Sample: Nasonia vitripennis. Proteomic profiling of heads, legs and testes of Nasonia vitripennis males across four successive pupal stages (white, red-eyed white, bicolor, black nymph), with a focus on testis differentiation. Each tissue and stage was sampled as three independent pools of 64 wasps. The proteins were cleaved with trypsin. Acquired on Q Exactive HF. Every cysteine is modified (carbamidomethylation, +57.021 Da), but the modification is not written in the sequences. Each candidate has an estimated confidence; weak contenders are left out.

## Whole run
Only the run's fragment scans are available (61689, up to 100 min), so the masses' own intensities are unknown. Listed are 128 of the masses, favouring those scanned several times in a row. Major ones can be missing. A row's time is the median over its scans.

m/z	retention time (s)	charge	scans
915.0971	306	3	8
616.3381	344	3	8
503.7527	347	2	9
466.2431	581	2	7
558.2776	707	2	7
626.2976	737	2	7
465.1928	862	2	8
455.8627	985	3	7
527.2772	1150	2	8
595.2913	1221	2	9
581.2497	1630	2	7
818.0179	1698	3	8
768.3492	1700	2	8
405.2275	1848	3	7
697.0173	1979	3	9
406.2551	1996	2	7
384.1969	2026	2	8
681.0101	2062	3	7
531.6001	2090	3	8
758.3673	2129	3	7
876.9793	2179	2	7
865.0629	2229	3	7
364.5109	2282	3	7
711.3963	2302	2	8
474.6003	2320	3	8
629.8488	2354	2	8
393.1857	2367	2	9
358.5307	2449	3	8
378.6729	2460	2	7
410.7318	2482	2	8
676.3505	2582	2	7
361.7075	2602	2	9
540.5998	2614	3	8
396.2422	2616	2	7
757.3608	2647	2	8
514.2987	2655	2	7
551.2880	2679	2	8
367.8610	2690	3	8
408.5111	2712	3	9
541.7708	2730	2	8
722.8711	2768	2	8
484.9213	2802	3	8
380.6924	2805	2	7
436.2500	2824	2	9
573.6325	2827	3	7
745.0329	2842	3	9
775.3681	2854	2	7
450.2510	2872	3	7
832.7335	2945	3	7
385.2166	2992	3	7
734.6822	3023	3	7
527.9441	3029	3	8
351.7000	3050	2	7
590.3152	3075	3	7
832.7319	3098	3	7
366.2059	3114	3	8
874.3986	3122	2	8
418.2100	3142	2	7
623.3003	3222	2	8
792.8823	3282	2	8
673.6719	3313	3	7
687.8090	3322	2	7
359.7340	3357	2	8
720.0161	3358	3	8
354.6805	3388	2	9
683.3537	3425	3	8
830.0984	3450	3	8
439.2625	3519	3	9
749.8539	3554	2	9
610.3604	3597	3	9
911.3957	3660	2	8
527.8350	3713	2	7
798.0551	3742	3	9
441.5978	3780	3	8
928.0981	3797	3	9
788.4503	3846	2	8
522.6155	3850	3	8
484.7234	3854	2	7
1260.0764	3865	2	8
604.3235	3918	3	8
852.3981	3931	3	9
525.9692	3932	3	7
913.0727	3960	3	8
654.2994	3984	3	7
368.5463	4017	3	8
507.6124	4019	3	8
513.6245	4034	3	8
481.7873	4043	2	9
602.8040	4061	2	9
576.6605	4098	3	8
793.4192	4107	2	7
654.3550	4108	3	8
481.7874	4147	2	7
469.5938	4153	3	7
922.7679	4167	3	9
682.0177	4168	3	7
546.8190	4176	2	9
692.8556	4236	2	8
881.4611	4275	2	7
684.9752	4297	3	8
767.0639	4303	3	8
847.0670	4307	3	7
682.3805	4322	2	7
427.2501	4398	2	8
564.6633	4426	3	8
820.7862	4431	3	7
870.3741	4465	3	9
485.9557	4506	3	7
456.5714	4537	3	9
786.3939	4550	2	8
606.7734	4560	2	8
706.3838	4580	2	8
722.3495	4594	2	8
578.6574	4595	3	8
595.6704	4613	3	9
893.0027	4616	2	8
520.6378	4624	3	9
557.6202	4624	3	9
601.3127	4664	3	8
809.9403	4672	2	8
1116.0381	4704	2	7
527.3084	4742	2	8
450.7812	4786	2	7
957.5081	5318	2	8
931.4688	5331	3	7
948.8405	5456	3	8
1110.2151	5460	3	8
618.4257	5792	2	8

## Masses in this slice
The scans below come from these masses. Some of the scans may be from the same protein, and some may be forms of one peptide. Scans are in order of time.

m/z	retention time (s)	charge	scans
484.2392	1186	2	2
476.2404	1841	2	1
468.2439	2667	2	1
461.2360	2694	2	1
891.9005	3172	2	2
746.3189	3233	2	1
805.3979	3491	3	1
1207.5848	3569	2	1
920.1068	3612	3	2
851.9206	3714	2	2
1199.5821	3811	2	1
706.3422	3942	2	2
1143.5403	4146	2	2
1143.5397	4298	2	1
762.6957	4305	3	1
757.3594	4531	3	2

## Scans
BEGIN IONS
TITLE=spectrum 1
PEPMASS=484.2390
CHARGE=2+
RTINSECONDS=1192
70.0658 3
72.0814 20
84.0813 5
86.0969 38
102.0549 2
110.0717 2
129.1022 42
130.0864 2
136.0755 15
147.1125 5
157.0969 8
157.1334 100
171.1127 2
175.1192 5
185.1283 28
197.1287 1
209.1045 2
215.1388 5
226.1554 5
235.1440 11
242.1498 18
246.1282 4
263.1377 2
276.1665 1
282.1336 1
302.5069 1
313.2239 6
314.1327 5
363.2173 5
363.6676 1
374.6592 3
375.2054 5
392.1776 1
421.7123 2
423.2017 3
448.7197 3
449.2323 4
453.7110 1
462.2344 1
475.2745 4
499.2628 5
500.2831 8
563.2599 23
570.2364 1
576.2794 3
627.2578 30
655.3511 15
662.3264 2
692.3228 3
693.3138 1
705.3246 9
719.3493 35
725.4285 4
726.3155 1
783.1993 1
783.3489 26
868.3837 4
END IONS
What each peak is:
175.1192 y1
276.1665 y2
423.2017 y3
570.2364 y4
627.2578 y5
314.1327 y5^2+
363.6676 y6^2+
783.3489 y7
392.1776 y7^2+
448.7197 y8^2+
185.1283 b2
242.1498 b3
563.2599 y5-64
282.1336 y5-64^2+
662.3264 y6-64
719.3493 y7-64
157.1334 a2
129.1022 GV-28 internal
157.0969 GV internal
171.1127 IG internal
72.0814 imm(V)
86.0969 imm(L/I)
Sequence: AIGVGM[+15.9949]M[+15.9949]TR 99%
Source protein: Fatty acid-binding protein, muscle (100120312, A0A7M7G8K8)

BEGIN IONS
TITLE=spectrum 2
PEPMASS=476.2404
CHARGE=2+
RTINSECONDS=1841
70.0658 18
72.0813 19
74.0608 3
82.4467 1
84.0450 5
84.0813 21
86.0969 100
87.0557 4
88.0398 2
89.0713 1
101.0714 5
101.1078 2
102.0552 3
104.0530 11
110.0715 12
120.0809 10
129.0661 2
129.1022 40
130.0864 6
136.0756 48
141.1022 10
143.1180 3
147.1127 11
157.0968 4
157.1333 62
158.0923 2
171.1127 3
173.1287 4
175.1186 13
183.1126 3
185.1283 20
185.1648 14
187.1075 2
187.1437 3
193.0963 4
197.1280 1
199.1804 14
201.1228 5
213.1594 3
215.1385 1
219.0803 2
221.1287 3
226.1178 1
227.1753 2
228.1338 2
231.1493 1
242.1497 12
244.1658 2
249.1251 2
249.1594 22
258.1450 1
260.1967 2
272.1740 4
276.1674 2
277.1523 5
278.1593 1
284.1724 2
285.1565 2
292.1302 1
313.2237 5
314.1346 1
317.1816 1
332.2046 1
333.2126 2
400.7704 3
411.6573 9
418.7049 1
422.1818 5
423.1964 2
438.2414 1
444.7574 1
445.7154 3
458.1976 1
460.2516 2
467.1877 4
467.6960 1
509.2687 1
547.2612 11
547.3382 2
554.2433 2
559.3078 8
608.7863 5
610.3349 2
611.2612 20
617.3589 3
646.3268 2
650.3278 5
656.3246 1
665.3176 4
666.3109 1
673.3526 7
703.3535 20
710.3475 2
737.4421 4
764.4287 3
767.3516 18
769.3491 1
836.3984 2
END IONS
Against scan 1, the neutral mass is about 16.00 Da lighter. Shared peaks include scan 1's b2, b3, y1, y2 and y3. Moved by the same mass: scan 1's y4 to 554.2433, y5 to 611.2612, y7 to 767.3516.
What each peak is:
175.1186 y1
276.1674 y2
423.1964 y3
554.2433 y4
611.2612 y5
767.3516 y7
185.1283 b2
242.1497 b3
158.0923 y1-17
547.2612 y5-64
703.3535 y7-64
157.1333 a2
72.0813 imm(V)
74.0608 imm(T)
86.0969 imm(L/I)
104.0530 imm(M)
Sequence: AIGVGMM[+15.9949]TR 75% or AIGVGM[+15.9949]MTR 25%
The site of the modification is ambiguous.
Source protein: Fatty acid-binding protein, muscle (100120312, A0A7M7G8K8)

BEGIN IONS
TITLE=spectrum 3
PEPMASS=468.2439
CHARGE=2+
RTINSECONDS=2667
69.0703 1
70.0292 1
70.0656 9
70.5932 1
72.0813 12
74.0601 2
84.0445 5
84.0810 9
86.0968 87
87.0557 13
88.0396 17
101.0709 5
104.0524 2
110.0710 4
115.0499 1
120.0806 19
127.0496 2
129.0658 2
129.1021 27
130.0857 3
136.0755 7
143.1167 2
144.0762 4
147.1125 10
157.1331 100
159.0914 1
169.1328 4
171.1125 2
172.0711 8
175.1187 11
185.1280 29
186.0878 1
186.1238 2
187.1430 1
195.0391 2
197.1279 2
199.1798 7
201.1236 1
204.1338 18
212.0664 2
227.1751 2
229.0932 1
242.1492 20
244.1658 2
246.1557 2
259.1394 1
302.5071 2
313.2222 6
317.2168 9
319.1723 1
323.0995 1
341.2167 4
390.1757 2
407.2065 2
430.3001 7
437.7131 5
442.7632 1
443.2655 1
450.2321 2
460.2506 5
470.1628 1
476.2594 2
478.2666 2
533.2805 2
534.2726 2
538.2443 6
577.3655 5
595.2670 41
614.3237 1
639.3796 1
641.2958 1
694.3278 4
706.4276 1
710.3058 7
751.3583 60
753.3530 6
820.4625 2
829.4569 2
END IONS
Compared with scan 1, this peptide measures about 31.99 Da lighter. Shared peaks include scan 1's b2, b3 and y1. Moved by the same mass: scan 1's y4 to 538.2443, y5 to 595.2670, y7 to 751.3583.
What each peak is:
175.1187 y1
407.2065 y3
538.2443 y4
595.2670 y5
694.3278 y6
751.3583 y7
185.1280 b2
242.1492 b3
341.2167 b4
259.1394 y2-17
390.1757 y3-17
157.1331 a2
313.2222 a4
143.1167 IG-28 internal
171.1125 IG internal
72.0813 imm(V)
74.0601 imm(T)
86.0968 imm(L/I)
104.0524 imm(M)
Sequence: AIGVGMMTR 99%
Source protein: Fatty acid-binding protein, muscle (100120312, A0A7M7G8K8)

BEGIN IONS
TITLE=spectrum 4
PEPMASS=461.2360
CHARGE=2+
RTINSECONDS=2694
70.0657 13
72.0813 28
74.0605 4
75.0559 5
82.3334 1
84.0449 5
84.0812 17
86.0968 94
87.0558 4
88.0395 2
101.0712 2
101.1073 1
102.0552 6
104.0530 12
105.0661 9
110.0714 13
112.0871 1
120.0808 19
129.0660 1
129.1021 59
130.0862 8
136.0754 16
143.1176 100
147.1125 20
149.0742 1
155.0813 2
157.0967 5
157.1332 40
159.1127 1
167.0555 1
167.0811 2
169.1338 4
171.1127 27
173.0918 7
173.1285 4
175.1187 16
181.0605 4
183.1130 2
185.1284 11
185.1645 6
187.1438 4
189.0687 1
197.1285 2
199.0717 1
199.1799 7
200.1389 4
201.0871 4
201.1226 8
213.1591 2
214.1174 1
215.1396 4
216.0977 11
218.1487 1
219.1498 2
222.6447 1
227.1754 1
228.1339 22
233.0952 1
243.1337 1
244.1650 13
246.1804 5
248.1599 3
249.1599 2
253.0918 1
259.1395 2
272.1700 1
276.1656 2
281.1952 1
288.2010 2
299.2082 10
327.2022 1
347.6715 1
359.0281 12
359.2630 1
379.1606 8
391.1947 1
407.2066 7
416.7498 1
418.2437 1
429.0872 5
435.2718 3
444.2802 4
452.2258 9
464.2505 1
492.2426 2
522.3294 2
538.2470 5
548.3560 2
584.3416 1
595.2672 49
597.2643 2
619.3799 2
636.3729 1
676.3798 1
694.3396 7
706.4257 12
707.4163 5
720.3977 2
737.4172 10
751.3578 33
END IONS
What each peak is:
175.1187 y1
276.1656 y2
407.2066 y3
538.2470 y4
595.2672 y5
694.3396 y6
347.6715 y6^2+
751.3578 y7
171.1127 b2
228.1339 b3
327.2022 b4
259.1395 y2-17
143.1176 a2
200.1389 a3
299.2082 a4
452.2258 parent-18^2+
129.1021 GV-28 internal
157.0967 GV internal
189.0687 GM internal
214.1174 GVG internal
233.0952 MT internal
72.0813 imm(V)
74.0605 imm(T)
86.0968 imm(L/I)
104.0530 imm(M)
112.0871 imm(R-17)
Sequence: GIGVGMMTR 99%
Source protein: a variant or close relative of Fatty acid-binding protein, muscle (100120312, A0A7M7G8K8)
Looks chimeric with: ALTNYIVK, 2+, precursor 461.28. Ions: y1 147.1125, b2 185.1284, y2 246.1804, y3 359.2630, y4 522.3294, y5 636.3729, y6 737.4172

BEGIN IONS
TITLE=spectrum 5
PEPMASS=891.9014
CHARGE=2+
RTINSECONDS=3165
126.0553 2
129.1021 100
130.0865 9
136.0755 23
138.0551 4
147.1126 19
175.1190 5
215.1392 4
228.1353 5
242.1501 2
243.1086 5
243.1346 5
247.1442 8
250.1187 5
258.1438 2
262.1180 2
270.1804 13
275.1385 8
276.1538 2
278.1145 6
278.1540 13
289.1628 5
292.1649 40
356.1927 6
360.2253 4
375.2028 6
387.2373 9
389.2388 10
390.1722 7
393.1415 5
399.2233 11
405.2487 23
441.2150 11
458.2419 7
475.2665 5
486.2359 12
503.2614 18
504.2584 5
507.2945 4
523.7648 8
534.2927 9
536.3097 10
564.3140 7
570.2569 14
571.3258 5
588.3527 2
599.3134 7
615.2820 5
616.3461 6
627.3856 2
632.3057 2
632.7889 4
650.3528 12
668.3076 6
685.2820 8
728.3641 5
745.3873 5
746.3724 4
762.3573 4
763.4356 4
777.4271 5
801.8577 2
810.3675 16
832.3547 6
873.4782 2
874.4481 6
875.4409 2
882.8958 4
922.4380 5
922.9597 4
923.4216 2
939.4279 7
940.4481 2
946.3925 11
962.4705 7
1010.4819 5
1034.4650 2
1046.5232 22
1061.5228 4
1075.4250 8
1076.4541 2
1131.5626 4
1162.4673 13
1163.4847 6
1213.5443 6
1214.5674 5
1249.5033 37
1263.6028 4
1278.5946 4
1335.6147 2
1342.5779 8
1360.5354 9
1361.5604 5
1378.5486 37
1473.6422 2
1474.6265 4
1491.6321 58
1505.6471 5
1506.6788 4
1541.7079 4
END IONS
What each peak is:
147.1126 y1
278.1540 y2
441.2150 y3
570.2569 y4
685.2820 y5
832.3547 y6
946.3925 y7
1075.4250 y8
1162.4673 y9
1249.5033 y10
1378.5486 y11
1491.6321 y12
810.3675 y13^2+
292.1649 b2
405.2487 b3
534.2927 b4
1213.5443 b10
1342.5779 b11
1505.6471 b12
129.1021 y1-18
130.0865 y1-17
1360.5354 y11-18
801.8577 y13-17^2+
275.1385 b2-17
387.2373 b3-18
882.8958 parent-18^2+
215.1392 LE-28 internal
243.1346 LE internal
262.1180 NF internal
136.0755 imm(Y)
Sequence: YKLESSENFDEYMK 99%
Source protein: a variant or close relative of Fatty acid-binding protein, muscle (100120312, A0A7M7G8K8)

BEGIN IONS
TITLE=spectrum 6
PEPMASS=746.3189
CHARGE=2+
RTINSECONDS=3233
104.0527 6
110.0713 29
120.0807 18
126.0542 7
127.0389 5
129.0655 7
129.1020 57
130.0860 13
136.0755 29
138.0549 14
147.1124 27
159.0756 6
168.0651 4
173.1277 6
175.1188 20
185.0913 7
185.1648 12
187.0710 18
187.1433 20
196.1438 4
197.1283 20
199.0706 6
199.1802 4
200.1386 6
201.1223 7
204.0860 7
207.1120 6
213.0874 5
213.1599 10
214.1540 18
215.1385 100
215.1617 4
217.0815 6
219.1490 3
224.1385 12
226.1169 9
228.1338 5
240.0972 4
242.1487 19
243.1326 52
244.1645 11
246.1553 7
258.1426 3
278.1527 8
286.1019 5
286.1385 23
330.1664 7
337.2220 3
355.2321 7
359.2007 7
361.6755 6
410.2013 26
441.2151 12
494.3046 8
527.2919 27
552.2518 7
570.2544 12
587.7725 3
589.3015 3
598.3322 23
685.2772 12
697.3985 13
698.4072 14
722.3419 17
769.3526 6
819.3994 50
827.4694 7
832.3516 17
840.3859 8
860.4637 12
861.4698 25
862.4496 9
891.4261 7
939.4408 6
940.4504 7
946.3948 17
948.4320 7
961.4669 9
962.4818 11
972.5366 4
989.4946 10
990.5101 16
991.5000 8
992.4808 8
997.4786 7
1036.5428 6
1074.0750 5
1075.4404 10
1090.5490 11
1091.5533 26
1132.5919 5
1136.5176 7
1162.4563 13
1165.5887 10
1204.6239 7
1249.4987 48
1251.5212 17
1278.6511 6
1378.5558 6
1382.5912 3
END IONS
Compared with scan 5, this peptide measures about 291.16 Da lighter. Recurring here: scan 5's y4, y5, y6, y7, y8, y9, y10 and y11. Shifted by that mass: that scan's b4 to 243.1326 (b2 here).
What each peak is:
147.1124 y1
278.1527 y2
441.2151 y3
570.2544 y4
685.2772 y5
832.3516 y6
946.3948 y7
1075.4404 y8
1162.4563 y9
1249.4987 y10
1378.5558 y11
243.1326 b2
330.1664 b3
129.1020 y1-18
130.0860 y1-17
552.2518 y4-18
215.1385 a2
104.0527 imm(M)
120.0807 imm(F)
136.0755 imm(Y)
Sequence: LESSENFDEYMK 99%
Source protein: a variant or close relative of Fatty acid-binding protein, muscle (100120312, A0A7M7G8K8)
Looks chimeric with: QLIVGVNKMDSTEPPYSEAR, 3+, precursor 745.37. Ions: y1 175.1188, b2 242.1487, y2 246.1553, b3 355.2321, y6 722.3419, y7 819.3994, y10 1136.5176, y12 1382.5912

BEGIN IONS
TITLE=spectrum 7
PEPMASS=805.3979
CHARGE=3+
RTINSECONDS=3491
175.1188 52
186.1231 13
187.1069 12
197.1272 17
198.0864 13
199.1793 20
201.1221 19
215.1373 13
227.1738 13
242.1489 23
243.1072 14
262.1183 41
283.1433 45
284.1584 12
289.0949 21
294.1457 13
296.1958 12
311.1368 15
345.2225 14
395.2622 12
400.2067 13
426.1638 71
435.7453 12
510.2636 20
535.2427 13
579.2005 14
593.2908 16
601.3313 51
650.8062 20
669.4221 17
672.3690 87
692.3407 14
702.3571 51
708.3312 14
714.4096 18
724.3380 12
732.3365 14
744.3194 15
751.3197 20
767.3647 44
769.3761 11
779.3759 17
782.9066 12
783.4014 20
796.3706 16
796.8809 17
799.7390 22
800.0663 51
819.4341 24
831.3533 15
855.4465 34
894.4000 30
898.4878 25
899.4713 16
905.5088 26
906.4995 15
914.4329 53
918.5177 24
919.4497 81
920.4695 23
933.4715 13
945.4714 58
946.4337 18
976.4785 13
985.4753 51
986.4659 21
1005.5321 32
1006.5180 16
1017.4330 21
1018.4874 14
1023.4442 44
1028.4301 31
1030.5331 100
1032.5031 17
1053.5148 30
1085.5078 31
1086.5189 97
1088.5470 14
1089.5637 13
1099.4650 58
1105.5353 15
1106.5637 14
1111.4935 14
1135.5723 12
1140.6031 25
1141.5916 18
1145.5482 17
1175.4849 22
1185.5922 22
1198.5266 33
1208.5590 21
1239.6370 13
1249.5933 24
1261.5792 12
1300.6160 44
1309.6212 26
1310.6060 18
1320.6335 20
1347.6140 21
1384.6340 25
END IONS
What each peak is:
294.1457 y2
744.3194 y6
831.3533 y7
1175.4849 y10
702.3571 b7
400.2067 b8^2+
898.4878 b9
1140.6031 b11
783.4014 b15-18^2+
Sequence: KMAASVNPVIEVTENSGEYTM[+15.9949]K 90%
Source protein: Fatty acid-binding protein, muscle (100120312, A0A7M7G8K8)
Looks chimeric with: FNSDDPNFPTEGLR, 2+, precursor 804.87. Ions: y1 175.1188, b2 262.1183, y3 345.2225, b5 579.2005, y6 672.3690, y7 819.4341, y8 933.4715, y9 1030.5331, y10 1145.5482, y12 1347.6140

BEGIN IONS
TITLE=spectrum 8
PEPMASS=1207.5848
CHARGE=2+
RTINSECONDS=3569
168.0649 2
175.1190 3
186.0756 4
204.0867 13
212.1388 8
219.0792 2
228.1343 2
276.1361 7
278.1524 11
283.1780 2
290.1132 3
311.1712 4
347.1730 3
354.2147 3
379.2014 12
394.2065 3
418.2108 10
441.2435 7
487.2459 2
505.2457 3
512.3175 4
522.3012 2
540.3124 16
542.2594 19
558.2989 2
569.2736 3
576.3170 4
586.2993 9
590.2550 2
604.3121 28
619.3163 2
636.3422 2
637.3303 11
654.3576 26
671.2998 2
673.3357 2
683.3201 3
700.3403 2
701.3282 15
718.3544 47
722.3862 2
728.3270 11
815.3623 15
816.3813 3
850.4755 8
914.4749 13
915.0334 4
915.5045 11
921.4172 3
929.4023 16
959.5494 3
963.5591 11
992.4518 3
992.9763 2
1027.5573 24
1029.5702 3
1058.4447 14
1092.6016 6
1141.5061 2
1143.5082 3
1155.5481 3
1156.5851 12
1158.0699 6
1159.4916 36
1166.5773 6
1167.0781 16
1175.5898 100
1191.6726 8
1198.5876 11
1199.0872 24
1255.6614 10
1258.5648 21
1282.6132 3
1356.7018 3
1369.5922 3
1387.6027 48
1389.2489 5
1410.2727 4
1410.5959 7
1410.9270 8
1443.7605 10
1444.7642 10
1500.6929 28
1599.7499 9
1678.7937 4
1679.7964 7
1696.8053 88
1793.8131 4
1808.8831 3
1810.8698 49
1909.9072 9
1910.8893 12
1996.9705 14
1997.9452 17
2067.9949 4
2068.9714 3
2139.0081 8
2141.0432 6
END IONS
What each peak is:
278.1524 y2
379.2014 y3
542.2594 y4
671.2998 y5
728.3270 y6
815.3623 y7
929.4023 y8
1058.4447 y9
1159.4916 y10
1258.5648 y11
1387.6027 y12
1500.6929 y13
1599.7499 y14
1696.8053 y15
1810.8698 y16
1909.9072 y17
1996.9705 y18
2067.9949 y19
2139.0081 y20
276.1361 b2
347.1730 b3
418.2108 b4
505.2457 b5
604.3121 b6
718.3544 b7
914.4749 b9
1027.5573 b10
1156.5851 b11
1255.6614 b12
1356.7018 b13
1369.5922 y12-18
1678.7937 y15-18
1679.7964 y15-17
1793.8131 y16-17
212.1388 b2-64
283.1780 b3-64
354.2147 b4-64
441.2435 b5-64
540.3124 b6-64
586.2993 b6-18
654.3576 b7-64
700.3403 b7-18
701.3282 b7-17
850.4755 b9-64
963.5591 b10-64
1092.6016 b11-64
1191.6726 b12-64
576.3170 a6
1198.5876 parent-18^2+
1199.0872 parent-17^2+
219.0792 M[+15.9949]A internal
311.1712 VNP internal
Sequence: KM[+15.9949]AASVNPVIEVTENSGEYTMK 99%
Source protein: Fatty acid-binding protein, muscle (100120312, A0A7M7G8K8)

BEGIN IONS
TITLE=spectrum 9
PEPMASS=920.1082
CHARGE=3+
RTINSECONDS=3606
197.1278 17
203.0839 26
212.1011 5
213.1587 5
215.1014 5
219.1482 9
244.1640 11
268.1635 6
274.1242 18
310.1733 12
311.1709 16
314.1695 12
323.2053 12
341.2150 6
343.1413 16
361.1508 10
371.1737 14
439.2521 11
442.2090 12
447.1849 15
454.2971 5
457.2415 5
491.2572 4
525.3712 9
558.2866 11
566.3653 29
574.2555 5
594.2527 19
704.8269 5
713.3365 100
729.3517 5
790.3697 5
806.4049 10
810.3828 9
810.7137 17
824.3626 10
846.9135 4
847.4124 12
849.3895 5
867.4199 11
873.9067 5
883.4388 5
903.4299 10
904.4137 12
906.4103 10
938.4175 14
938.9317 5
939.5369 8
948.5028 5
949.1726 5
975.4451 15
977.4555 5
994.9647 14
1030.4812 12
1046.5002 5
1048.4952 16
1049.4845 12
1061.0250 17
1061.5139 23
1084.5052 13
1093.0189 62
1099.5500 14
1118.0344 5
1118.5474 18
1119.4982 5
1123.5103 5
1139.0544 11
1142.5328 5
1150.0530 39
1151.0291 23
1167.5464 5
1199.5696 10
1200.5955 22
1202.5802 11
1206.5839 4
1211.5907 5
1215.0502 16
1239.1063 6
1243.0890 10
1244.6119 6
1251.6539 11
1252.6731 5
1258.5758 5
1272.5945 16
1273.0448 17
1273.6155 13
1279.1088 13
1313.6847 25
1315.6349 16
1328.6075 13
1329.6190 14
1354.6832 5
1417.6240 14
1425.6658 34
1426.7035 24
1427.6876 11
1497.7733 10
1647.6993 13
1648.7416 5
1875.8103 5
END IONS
What each peak is:
491.2572 y4
310.1733 y5^2+
867.4199 y7
1030.4812 y8
1417.6240 y12
1647.6993 y14
824.3626 y14^2+
873.9067 y15^2+
1875.8103 y16
938.4175 y16^2+
994.9647 y17^2+
1093.0189 y19^2+
1150.0530 y20^2+
1199.5696 y21^2+
1243.0890 y22^2+
203.0839 b2
274.1242 b3
361.1508 b4
574.2555 b6
1142.5328 y9-17
1061.0250 y19-64^2+
1084.5052 y19-17^2+
1118.0344 y20-64^2+
343.1413 b4-18
442.2090 b5-18
311.1709 VNP internal
439.2521 PVIE internal
Sequence: MAASVNPVIEVTENSGEYTM[+15.9949]KTQSR 99%
Source protein: Fatty acid-binding protein, muscle (100120312, A0A7M7G8K8)

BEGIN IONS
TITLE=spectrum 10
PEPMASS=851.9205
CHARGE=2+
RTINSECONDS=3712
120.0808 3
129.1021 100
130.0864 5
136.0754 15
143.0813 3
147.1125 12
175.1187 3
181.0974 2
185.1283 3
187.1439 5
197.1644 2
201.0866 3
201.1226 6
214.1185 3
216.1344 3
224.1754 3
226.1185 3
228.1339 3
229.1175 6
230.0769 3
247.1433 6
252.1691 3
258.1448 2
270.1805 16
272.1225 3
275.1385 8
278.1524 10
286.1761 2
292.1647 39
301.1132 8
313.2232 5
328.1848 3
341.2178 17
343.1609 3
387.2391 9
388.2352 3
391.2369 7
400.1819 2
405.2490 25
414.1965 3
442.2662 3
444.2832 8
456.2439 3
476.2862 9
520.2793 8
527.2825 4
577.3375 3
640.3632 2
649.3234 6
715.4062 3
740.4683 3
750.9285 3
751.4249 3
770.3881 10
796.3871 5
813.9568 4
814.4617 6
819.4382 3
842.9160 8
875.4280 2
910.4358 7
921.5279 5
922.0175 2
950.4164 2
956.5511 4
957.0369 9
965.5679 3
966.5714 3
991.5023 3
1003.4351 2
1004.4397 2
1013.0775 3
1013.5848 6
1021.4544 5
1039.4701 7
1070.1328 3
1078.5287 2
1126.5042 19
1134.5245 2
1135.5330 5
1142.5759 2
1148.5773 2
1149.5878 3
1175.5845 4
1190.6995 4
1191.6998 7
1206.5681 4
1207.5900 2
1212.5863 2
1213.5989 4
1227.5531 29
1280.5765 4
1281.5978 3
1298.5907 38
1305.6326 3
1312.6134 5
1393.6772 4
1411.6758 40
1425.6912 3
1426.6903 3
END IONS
What each peak is:
147.1125 y1
278.1524 y2
391.2369 y3
520.2793 y4
649.3234 y5
796.3871 y6
910.4358 y7
1039.4701 y8
1126.5042 y9
1227.5531 y10
1298.5907 y11
1411.6758 y12
770.3881 y13^2+
292.1647 b2
405.2490 b3
476.2862 b4
577.3375 b5
1312.6134 b11
1425.6912 b12
129.1021 y1-18
130.0864 y1-17
1280.5765 y11-18
275.1385 b2-17
387.2391 b3-18
842.9160 parent-18^2+
185.1283 LA internal
286.1761 LAT internal
313.2232 KLA internal
120.0808 imm(F)
136.0754 imm(Y)
1426.6903 b12 isotope
Sequence: YKLATSENFEELMK 99%
Source protein: Fatty acid-binding protein, muscle (100120312, A0A7M7G8K8)

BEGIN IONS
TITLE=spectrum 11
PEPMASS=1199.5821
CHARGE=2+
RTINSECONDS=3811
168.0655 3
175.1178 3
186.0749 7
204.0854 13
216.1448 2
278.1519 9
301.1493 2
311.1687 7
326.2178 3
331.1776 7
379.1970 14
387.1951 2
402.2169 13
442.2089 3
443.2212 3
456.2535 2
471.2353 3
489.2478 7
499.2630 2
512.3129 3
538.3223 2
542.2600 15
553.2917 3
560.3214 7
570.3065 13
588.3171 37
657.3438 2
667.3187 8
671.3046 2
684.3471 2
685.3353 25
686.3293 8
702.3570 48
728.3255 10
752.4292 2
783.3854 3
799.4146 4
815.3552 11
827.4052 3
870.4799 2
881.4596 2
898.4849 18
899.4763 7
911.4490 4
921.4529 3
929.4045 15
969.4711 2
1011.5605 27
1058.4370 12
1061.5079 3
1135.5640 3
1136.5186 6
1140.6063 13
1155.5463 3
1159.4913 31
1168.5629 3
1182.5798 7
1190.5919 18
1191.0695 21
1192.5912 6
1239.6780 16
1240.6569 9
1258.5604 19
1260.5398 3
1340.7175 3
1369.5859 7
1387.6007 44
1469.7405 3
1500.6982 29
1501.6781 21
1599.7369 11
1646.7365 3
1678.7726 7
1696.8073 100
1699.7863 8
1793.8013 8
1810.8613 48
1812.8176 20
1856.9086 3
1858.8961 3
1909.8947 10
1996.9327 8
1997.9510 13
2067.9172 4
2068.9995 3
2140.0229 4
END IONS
Relative to scan 8, the neutral mass is about 16.01 Da lighter. The peaks in common include that scan's y11, y12, y13, y14, y15, y16, y17 and y18. Moved by the same mass: scan 8's b5 to 489.2478, b6 to 588.3171, b7 to 702.3570, b9 to 898.4849, b10 to 1011.5605.
What each peak is:
278.1519 y2
379.1970 y3
542.2600 y4
671.3046 y5
728.3255 y6
815.3552 y7
929.4045 y8
1058.4370 y9
1159.4913 y10
1258.5604 y11
1387.6007 y12
1500.6982 y13
1599.7369 y14
1696.8073 y15
1810.8613 y16
1909.8947 y17
1996.9327 y18
331.1776 b3
402.2169 b4
489.2478 b5
588.3171 b6
702.3570 b7
799.4146 b8
898.4849 b9
1011.5605 b10
1140.6063 b11
1239.6780 b12
1340.7175 b13
1469.7405 b14
1856.9086 b18
1369.5859 y12-18
1678.7726 y15-18
1793.8013 y16-17
1061.5079 y20-17^2+
471.2353 b5-18
570.3065 b6-18
684.3471 b7-18
685.3353 b7-17
881.4596 b9-17
827.4052 b16-17^2+
560.3214 a6
870.4799 a9
1190.5919 parent-18^2+
1191.0695 parent-17^2+
301.1493 SVN internal
311.1687 VNP internal
538.3223 PVIEV internal
1997.9510 y18 isotope
Sequence: KMAASVNPVIEVTENSGEYTMK 99%
Source protein: Fatty acid-binding protein, muscle (100120312, A0A7M7G8K8)

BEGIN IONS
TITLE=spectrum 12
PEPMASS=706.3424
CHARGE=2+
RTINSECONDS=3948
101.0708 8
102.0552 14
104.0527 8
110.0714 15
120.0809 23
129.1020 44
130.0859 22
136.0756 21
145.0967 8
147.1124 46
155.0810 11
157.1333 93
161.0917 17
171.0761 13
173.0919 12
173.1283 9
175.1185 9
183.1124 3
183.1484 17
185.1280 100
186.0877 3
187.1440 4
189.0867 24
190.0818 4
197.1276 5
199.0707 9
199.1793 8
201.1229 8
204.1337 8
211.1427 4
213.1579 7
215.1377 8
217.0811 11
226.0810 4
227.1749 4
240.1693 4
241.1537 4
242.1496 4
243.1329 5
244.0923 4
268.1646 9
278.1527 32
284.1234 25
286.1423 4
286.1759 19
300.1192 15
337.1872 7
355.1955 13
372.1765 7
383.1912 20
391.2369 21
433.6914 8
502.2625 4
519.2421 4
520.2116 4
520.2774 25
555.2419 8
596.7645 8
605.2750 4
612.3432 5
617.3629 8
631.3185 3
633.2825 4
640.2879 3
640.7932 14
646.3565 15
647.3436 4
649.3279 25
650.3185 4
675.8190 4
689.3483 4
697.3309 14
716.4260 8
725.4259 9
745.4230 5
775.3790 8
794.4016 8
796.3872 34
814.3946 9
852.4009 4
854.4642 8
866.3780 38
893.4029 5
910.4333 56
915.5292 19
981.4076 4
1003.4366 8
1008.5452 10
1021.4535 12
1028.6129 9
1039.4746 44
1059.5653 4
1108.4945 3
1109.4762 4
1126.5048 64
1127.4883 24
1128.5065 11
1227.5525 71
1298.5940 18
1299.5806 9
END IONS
Against scan 10, this peptide measures about 291.16 Da lighter. Recurring here: scan 10's y4, y5, y6, y7, y8, y9, y10 and y11. Moved by the same mass: that scan's b4 to 185.1280 (b2 here), b5 to 286.1759 (b3 here), b11 to 1021.4535 (b9 here).
What each peak is:
147.1124 y1
278.1527 y2
391.2369 y3
520.2774 y4
649.3279 y5
796.3872 y6
910.4333 y7
1039.4746 y8
1126.5048 y9
1227.5525 y10
1298.5940 y11
185.1280 b2
286.1759 b3
1021.4535 b9
129.1020 y1-18
130.0859 y1-17
893.4029 y7-17
1108.4945 y9-18
1109.4762 y9-17
555.2419 y9-17^2+
605.2750 y10-18^2+
640.7932 y11-18^2+
268.1646 b3-18
355.1955 b4-18
1003.4366 b9-18
157.1333 a2
697.3309 parent-18^2+
145.0967 AT-28 internal
155.0810 AT-18 internal
161.0917 TS-28 internal
171.0761 TS-18 internal
173.0919 AT internal
189.0867 TS internal
199.0707 SE-18 internal
215.1377 EL-28 internal
217.0811 SE internal
226.0810 EN-18 internal
243.1329 EL internal
244.0923 EN internal
372.1765 EEL internal
519.2421 FEEL internal
102.0552 imm(E)
104.0527 imm(M)
120.0809 imm(F)
Sequence: LATSENFEELMK 99%
Source protein: Fatty acid-binding protein, muscle (100120312, A0A7M7G8K8)

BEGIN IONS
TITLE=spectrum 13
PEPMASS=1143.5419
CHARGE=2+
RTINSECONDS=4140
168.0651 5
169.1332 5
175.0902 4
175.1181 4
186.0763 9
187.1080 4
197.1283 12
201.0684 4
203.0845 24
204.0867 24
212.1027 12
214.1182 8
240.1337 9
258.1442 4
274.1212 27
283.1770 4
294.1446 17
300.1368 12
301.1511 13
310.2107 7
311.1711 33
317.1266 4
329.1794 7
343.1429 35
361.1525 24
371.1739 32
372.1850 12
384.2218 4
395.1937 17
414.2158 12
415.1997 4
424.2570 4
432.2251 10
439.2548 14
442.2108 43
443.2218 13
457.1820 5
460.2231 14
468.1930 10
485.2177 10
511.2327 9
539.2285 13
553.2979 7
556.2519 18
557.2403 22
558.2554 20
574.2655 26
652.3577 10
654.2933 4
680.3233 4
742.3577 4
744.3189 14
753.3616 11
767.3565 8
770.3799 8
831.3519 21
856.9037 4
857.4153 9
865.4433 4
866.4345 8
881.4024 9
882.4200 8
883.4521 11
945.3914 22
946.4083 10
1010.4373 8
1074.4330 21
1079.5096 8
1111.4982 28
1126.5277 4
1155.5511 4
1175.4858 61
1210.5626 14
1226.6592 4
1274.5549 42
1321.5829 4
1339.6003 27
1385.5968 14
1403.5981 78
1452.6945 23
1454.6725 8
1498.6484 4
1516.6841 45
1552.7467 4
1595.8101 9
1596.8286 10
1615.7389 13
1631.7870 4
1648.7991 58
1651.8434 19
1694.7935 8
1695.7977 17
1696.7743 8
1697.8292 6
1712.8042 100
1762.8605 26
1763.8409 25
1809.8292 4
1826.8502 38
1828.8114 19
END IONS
Against scan 7, this peptide measures about 128.10 Da lighter. The peaks in common include scan 7's y2, y6, y7 and y10. Moved by the same mass: that scan's b7 to 574.2655 (b6 here), b9 to 770.3799 (b8 here).
What each peak is:
294.1446 y2
395.1937 y3
558.2554 y4
744.3189 y6
831.3519 y7
945.3914 y8
1074.4330 y9
1175.4858 y10
1274.5549 y11
1403.5981 y12
1516.6841 y13
1615.7389 y14
1712.8042 y15
856.9037 y15^2+
1826.8502 y16
203.0845 b2
274.1212 b3
361.1525 b4
460.2231 b5
574.2655 b6
770.3799 b8
680.3233 y6-64
767.3565 y7-64
881.4024 y8-64
1010.4373 y9-64
1210.5626 y11-64
1339.6003 y12-64
1385.5968 y12-18
1498.6484 y13-18
1648.7991 y15-64
1694.7935 y15-18
1695.7977 y15-17
1809.8292 y16-17
343.1429 b4-18
442.2108 b5-18
556.2519 b6-18
557.2403 b6-17
654.2933 b7-17
753.3616 b8-17
865.4433 b9-18
866.4345 b9-17
175.0902 a2
432.2251 a5
169.1332 PV-28 internal
187.1080 SV internal
197.1283 PV internal
212.1027 NP internal
214.1182 VN internal
240.1337 ASV-18 internal
258.1442 ASV internal
301.1511 SVN internal
310.2107 PVI internal
311.1711 VNP internal
329.1794 AASV internal
372.1850 ASVN internal
424.2570 NPVI internal
439.2548 PVIE internal
Sequence: MAASVNPVIEVTENSGEYTM[+15.9949]K 90%
Source protein: Fatty acid-binding protein, muscle (100120312, A0A7M7G8K8)

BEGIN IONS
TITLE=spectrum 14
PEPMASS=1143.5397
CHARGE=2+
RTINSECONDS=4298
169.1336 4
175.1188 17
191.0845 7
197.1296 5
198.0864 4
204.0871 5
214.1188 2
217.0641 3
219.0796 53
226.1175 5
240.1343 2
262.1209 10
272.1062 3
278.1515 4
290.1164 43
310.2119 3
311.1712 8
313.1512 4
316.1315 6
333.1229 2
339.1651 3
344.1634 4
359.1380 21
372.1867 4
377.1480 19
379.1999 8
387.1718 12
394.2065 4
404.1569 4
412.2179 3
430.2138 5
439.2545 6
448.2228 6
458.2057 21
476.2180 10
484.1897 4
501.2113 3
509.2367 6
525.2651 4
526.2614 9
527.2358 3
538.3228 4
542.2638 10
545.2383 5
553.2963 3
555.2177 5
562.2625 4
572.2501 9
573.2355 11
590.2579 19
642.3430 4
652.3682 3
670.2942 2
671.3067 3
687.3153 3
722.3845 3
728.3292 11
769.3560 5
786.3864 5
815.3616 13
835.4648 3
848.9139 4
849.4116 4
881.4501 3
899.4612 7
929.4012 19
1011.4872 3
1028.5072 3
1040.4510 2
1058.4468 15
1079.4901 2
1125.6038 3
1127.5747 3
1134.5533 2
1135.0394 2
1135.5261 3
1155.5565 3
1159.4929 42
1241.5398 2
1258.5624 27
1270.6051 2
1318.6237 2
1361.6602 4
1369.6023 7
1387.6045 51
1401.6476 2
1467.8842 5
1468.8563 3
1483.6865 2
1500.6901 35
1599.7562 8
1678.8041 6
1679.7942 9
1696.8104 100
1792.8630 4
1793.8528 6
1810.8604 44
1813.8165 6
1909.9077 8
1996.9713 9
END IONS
Relative to scan 8, this peptide measures about 128.09 Da lighter. Recurring here: scan 8's y11, y12, y13, y14, y15, y16, y17 and y18. Moved by the same mass: that scan's b3 to 219.0796 (b2 here), b4 to 290.1164 (b3 here), b5 to 377.1480 (b4 here), b6 to 476.2180 (b5 here), b7 to 590.2579 (b6 here).
What each peak is:
278.1515 y2
379.1999 y3
542.2638 y4
671.3067 y5
728.3292 y6
815.3616 y7
929.4012 y8
1058.4468 y9
1159.4929 y10
1258.5624 y11
1387.6045 y12
1500.6901 y13
1599.7562 y14
1696.8104 y15
848.9139 y15^2+
1810.8604 y16
1909.9077 y17
1996.9713 y18
219.0796 b2
290.1164 b3
377.1480 b4
476.2180 b5
590.2579 b6
687.3153 b7
786.3864 b8
899.4612 b9
1028.5072 b10
1127.5747 b11
1241.5398 y11-17
1369.6023 y12-18
1678.8041 y15-18
1679.7942 y15-17
226.1175 b3-64
272.1062 b3-18
313.1512 b4-64
359.1380 b4-18
412.2179 b5-64
458.2057 b5-18
526.2614 b6-64
572.2501 b6-18
573.2355 b6-17
670.2942 b7-17
722.3845 b8-64
769.3560 b8-17
835.4648 b9-64
881.4501 b9-18
1011.4872 b10-17
191.0845 a2
262.1209 a3
448.2228 a5
562.2625 a6
169.1336 PV-28 internal
197.1296 PV internal
214.1188 VN internal
310.2119 PVI internal
311.1712 VNP internal
372.1867 ASVN internal
439.2545 PVIE internal
538.3228 PVIEV internal
849.4116 y15^2+ isotope
Sequence: M[+15.9949]AASVNPVIEVTENSGEYTMK 99%
Source protein: Fatty acid-binding protein, muscle (100120312, A0A7M7G8K8)

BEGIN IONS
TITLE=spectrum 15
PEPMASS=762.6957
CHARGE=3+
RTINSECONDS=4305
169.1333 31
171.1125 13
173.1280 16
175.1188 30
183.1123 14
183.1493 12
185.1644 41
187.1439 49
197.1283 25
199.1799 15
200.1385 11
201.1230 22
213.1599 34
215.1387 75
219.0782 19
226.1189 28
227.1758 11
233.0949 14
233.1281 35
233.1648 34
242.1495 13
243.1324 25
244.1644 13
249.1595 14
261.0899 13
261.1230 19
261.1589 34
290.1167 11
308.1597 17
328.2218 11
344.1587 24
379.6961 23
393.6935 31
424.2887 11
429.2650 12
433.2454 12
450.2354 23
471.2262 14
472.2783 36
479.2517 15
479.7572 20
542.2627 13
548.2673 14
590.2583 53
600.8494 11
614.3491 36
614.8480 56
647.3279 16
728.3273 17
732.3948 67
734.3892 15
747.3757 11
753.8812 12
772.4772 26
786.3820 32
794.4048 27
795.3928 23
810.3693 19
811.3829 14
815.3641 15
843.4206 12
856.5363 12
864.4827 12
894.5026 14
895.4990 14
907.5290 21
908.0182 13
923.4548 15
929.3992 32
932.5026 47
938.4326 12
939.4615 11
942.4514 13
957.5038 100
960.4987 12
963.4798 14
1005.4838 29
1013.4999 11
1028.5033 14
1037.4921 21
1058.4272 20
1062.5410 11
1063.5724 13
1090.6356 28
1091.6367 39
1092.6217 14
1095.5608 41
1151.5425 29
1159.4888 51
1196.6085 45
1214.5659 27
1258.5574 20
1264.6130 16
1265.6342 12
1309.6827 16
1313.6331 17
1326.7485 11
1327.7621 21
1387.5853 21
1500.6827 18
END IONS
The same neutral mass as scan 14, at another charge and at about the same time. Recurring here: that scan's y4, y6, y7, y8, y10, y11, y12 and y13.
What each peak is:
542.2627 y4
728.3273 y6
815.3641 y7
929.3992 y8
1159.4888 y10
1258.5574 y11
1387.5853 y12
1500.6827 y13
219.0782 b2
290.1167 b3
590.2583 b6
786.3820 b8
1028.5033 b10
261.1230 y2-17
226.1189 b3-64
1063.5724 b11-64
Sequence: M[+15.9949]AASVNPVIEVTENSGEYTMK 99%
Source protein: Fatty acid-binding protein, muscle (100120312, A0A7M7G8K8)
Looks chimeric with: LFINNEFVDAASGK, 2+, precursor 762.89. Ions: b2 261.1589, y6 548.2673, y8 794.4048, y10 1037.4921, y12 1264.6130

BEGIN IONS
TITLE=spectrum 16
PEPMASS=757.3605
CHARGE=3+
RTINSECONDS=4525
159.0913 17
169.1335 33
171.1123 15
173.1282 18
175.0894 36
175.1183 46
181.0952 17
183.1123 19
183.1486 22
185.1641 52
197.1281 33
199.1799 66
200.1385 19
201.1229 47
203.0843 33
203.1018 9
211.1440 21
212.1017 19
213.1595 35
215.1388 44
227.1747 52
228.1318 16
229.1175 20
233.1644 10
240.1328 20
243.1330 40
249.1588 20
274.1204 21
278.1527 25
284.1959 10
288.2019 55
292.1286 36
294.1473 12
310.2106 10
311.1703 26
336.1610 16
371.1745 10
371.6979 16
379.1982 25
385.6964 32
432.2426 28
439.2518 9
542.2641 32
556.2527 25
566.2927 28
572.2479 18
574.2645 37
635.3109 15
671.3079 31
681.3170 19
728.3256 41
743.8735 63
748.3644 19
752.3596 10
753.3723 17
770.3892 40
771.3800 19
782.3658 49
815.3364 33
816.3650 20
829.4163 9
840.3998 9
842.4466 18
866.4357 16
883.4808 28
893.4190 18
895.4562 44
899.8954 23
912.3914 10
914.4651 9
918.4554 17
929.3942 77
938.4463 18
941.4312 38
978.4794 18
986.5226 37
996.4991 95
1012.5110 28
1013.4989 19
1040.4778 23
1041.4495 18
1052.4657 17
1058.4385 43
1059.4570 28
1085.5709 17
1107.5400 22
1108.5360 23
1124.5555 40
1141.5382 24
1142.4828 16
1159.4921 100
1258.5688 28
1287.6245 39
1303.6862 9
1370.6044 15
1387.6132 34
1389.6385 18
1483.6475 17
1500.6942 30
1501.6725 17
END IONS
Compared with scan 14, the neutral mass is about 16.01 Da lighter. Recurring here: that scan's y4, y6, y8, y9, y10, y11, y12 and y13. Shifted by that mass: scan 14's b6 to 574.2645, b7 to 671.3079, b8 to 770.3892, b10 to 1012.5110.
What each peak is:
278.1527 y2
379.1982 y3
542.2641 y4
336.1610 y5^2+
728.3256 y6
929.3942 y8
1058.4385 y9
1159.4921 y10
1258.5688 y11
1387.6132 y12
1500.6942 y13
203.0843 b2
274.1204 b3
574.2645 b6
671.3079 b7
770.3892 b8
883.4808 b9
1012.5110 b10
181.0952 y3-18^2+
912.3914 y8-17
1142.4828 y10-17
1370.6044 y12-17
1483.6475 y13-17
840.3998 y15-17^2+
556.2527 b6-18
753.3723 b8-17
866.4357 b9-17
175.0894 a2
310.2106 PVI internal
311.1703 VNP internal
439.2518 PVIE internal
Sequence: MAASVNPVIEVTENSGEYTMK 99%
Source protein: Fatty acid-binding protein, muscle (100120312, A0A7M7G8K8)
Looks chimeric with: LLYQTLTDYDIR, 2+, precursor 757.40. Ions: y1 175.1183, b2 227.1747, y2 288.2019, y4 566.2927, y5 681.3170, y6 782.3658, y7 895.4562, y8 996.4991, y9 1124.5555, y10 1287.6245

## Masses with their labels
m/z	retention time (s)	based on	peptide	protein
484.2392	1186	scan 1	AIGVGM[+15.9949]M[+15.9949]TR	Fatty acid-binding protein, muscle (A0A7M7G8K8)
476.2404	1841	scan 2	AIGVGMM[+15.9949]TR (site uncertain)	Fatty acid-binding protein, muscle (A0A7M7G8K8)
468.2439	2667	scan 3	AIGVGMMTR	Fatty acid-binding protein, muscle (A0A7M7G8K8)
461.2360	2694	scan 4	GIGVGMMTR	a variant or close relative of Fatty acid-binding protein, muscle (A0A7M7G8K8)
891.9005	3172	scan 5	YKLESSENFDEYMK	a variant or close relative of Fatty acid-binding protein, muscle (A0A7M7G8K8)
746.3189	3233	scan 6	LESSENFDEYMK	a variant or close relative of Fatty acid-binding protein, muscle (A0A7M7G8K8)
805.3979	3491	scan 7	KMAASVNPVIEVTENSGEYTM[+15.9949]K	Fatty acid-binding protein, muscle (A0A7M7G8K8)
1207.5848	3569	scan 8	KM[+15.9949]AASVNPVIEVTENSGEYTMK	Fatty acid-binding protein, muscle (A0A7M7G8K8)
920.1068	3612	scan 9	MAASVNPVIEVTENSGEYTM[+15.9949]KTQSR	Fatty acid-binding protein, muscle (A0A7M7G8K8)
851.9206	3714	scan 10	YKLATSENFEELMK	Fatty acid-binding protein, muscle (A0A7M7G8K8)
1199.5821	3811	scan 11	KMAASVNPVIEVTENSGEYTMK	Fatty acid-binding protein, muscle (A0A7M7G8K8)
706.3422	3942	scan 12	LATSENFEELMK	Fatty acid-binding protein, muscle (A0A7M7G8K8)
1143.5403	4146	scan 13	MAASVNPVIEVTENSGEYTM[+15.9949]K	Fatty acid-binding protein, muscle (A0A7M7G8K8)
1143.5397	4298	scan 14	M[+15.9949]AASVNPVIEVTENSGEYTMK	Fatty acid-binding protein, muscle (A0A7M7G8K8)
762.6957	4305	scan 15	M[+15.9949]AASVNPVIEVTENSGEYTMK	Fatty acid-binding protein, muscle (A0A7M7G8K8)
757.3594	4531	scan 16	MAASVNPVIEVTENSGEYTMK	Fatty acid-binding protein, muscle (A0A7M7G8K8)

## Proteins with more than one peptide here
- Scans 1, 2, 3, 4, 5, 6, 7, 8, 9, 10, 11, 12, 13, 14, 15 and 16: 9 peptides of Fatty acid-binding protein, muscle (100120312, A0A7M7G8K8) or of its close relatives.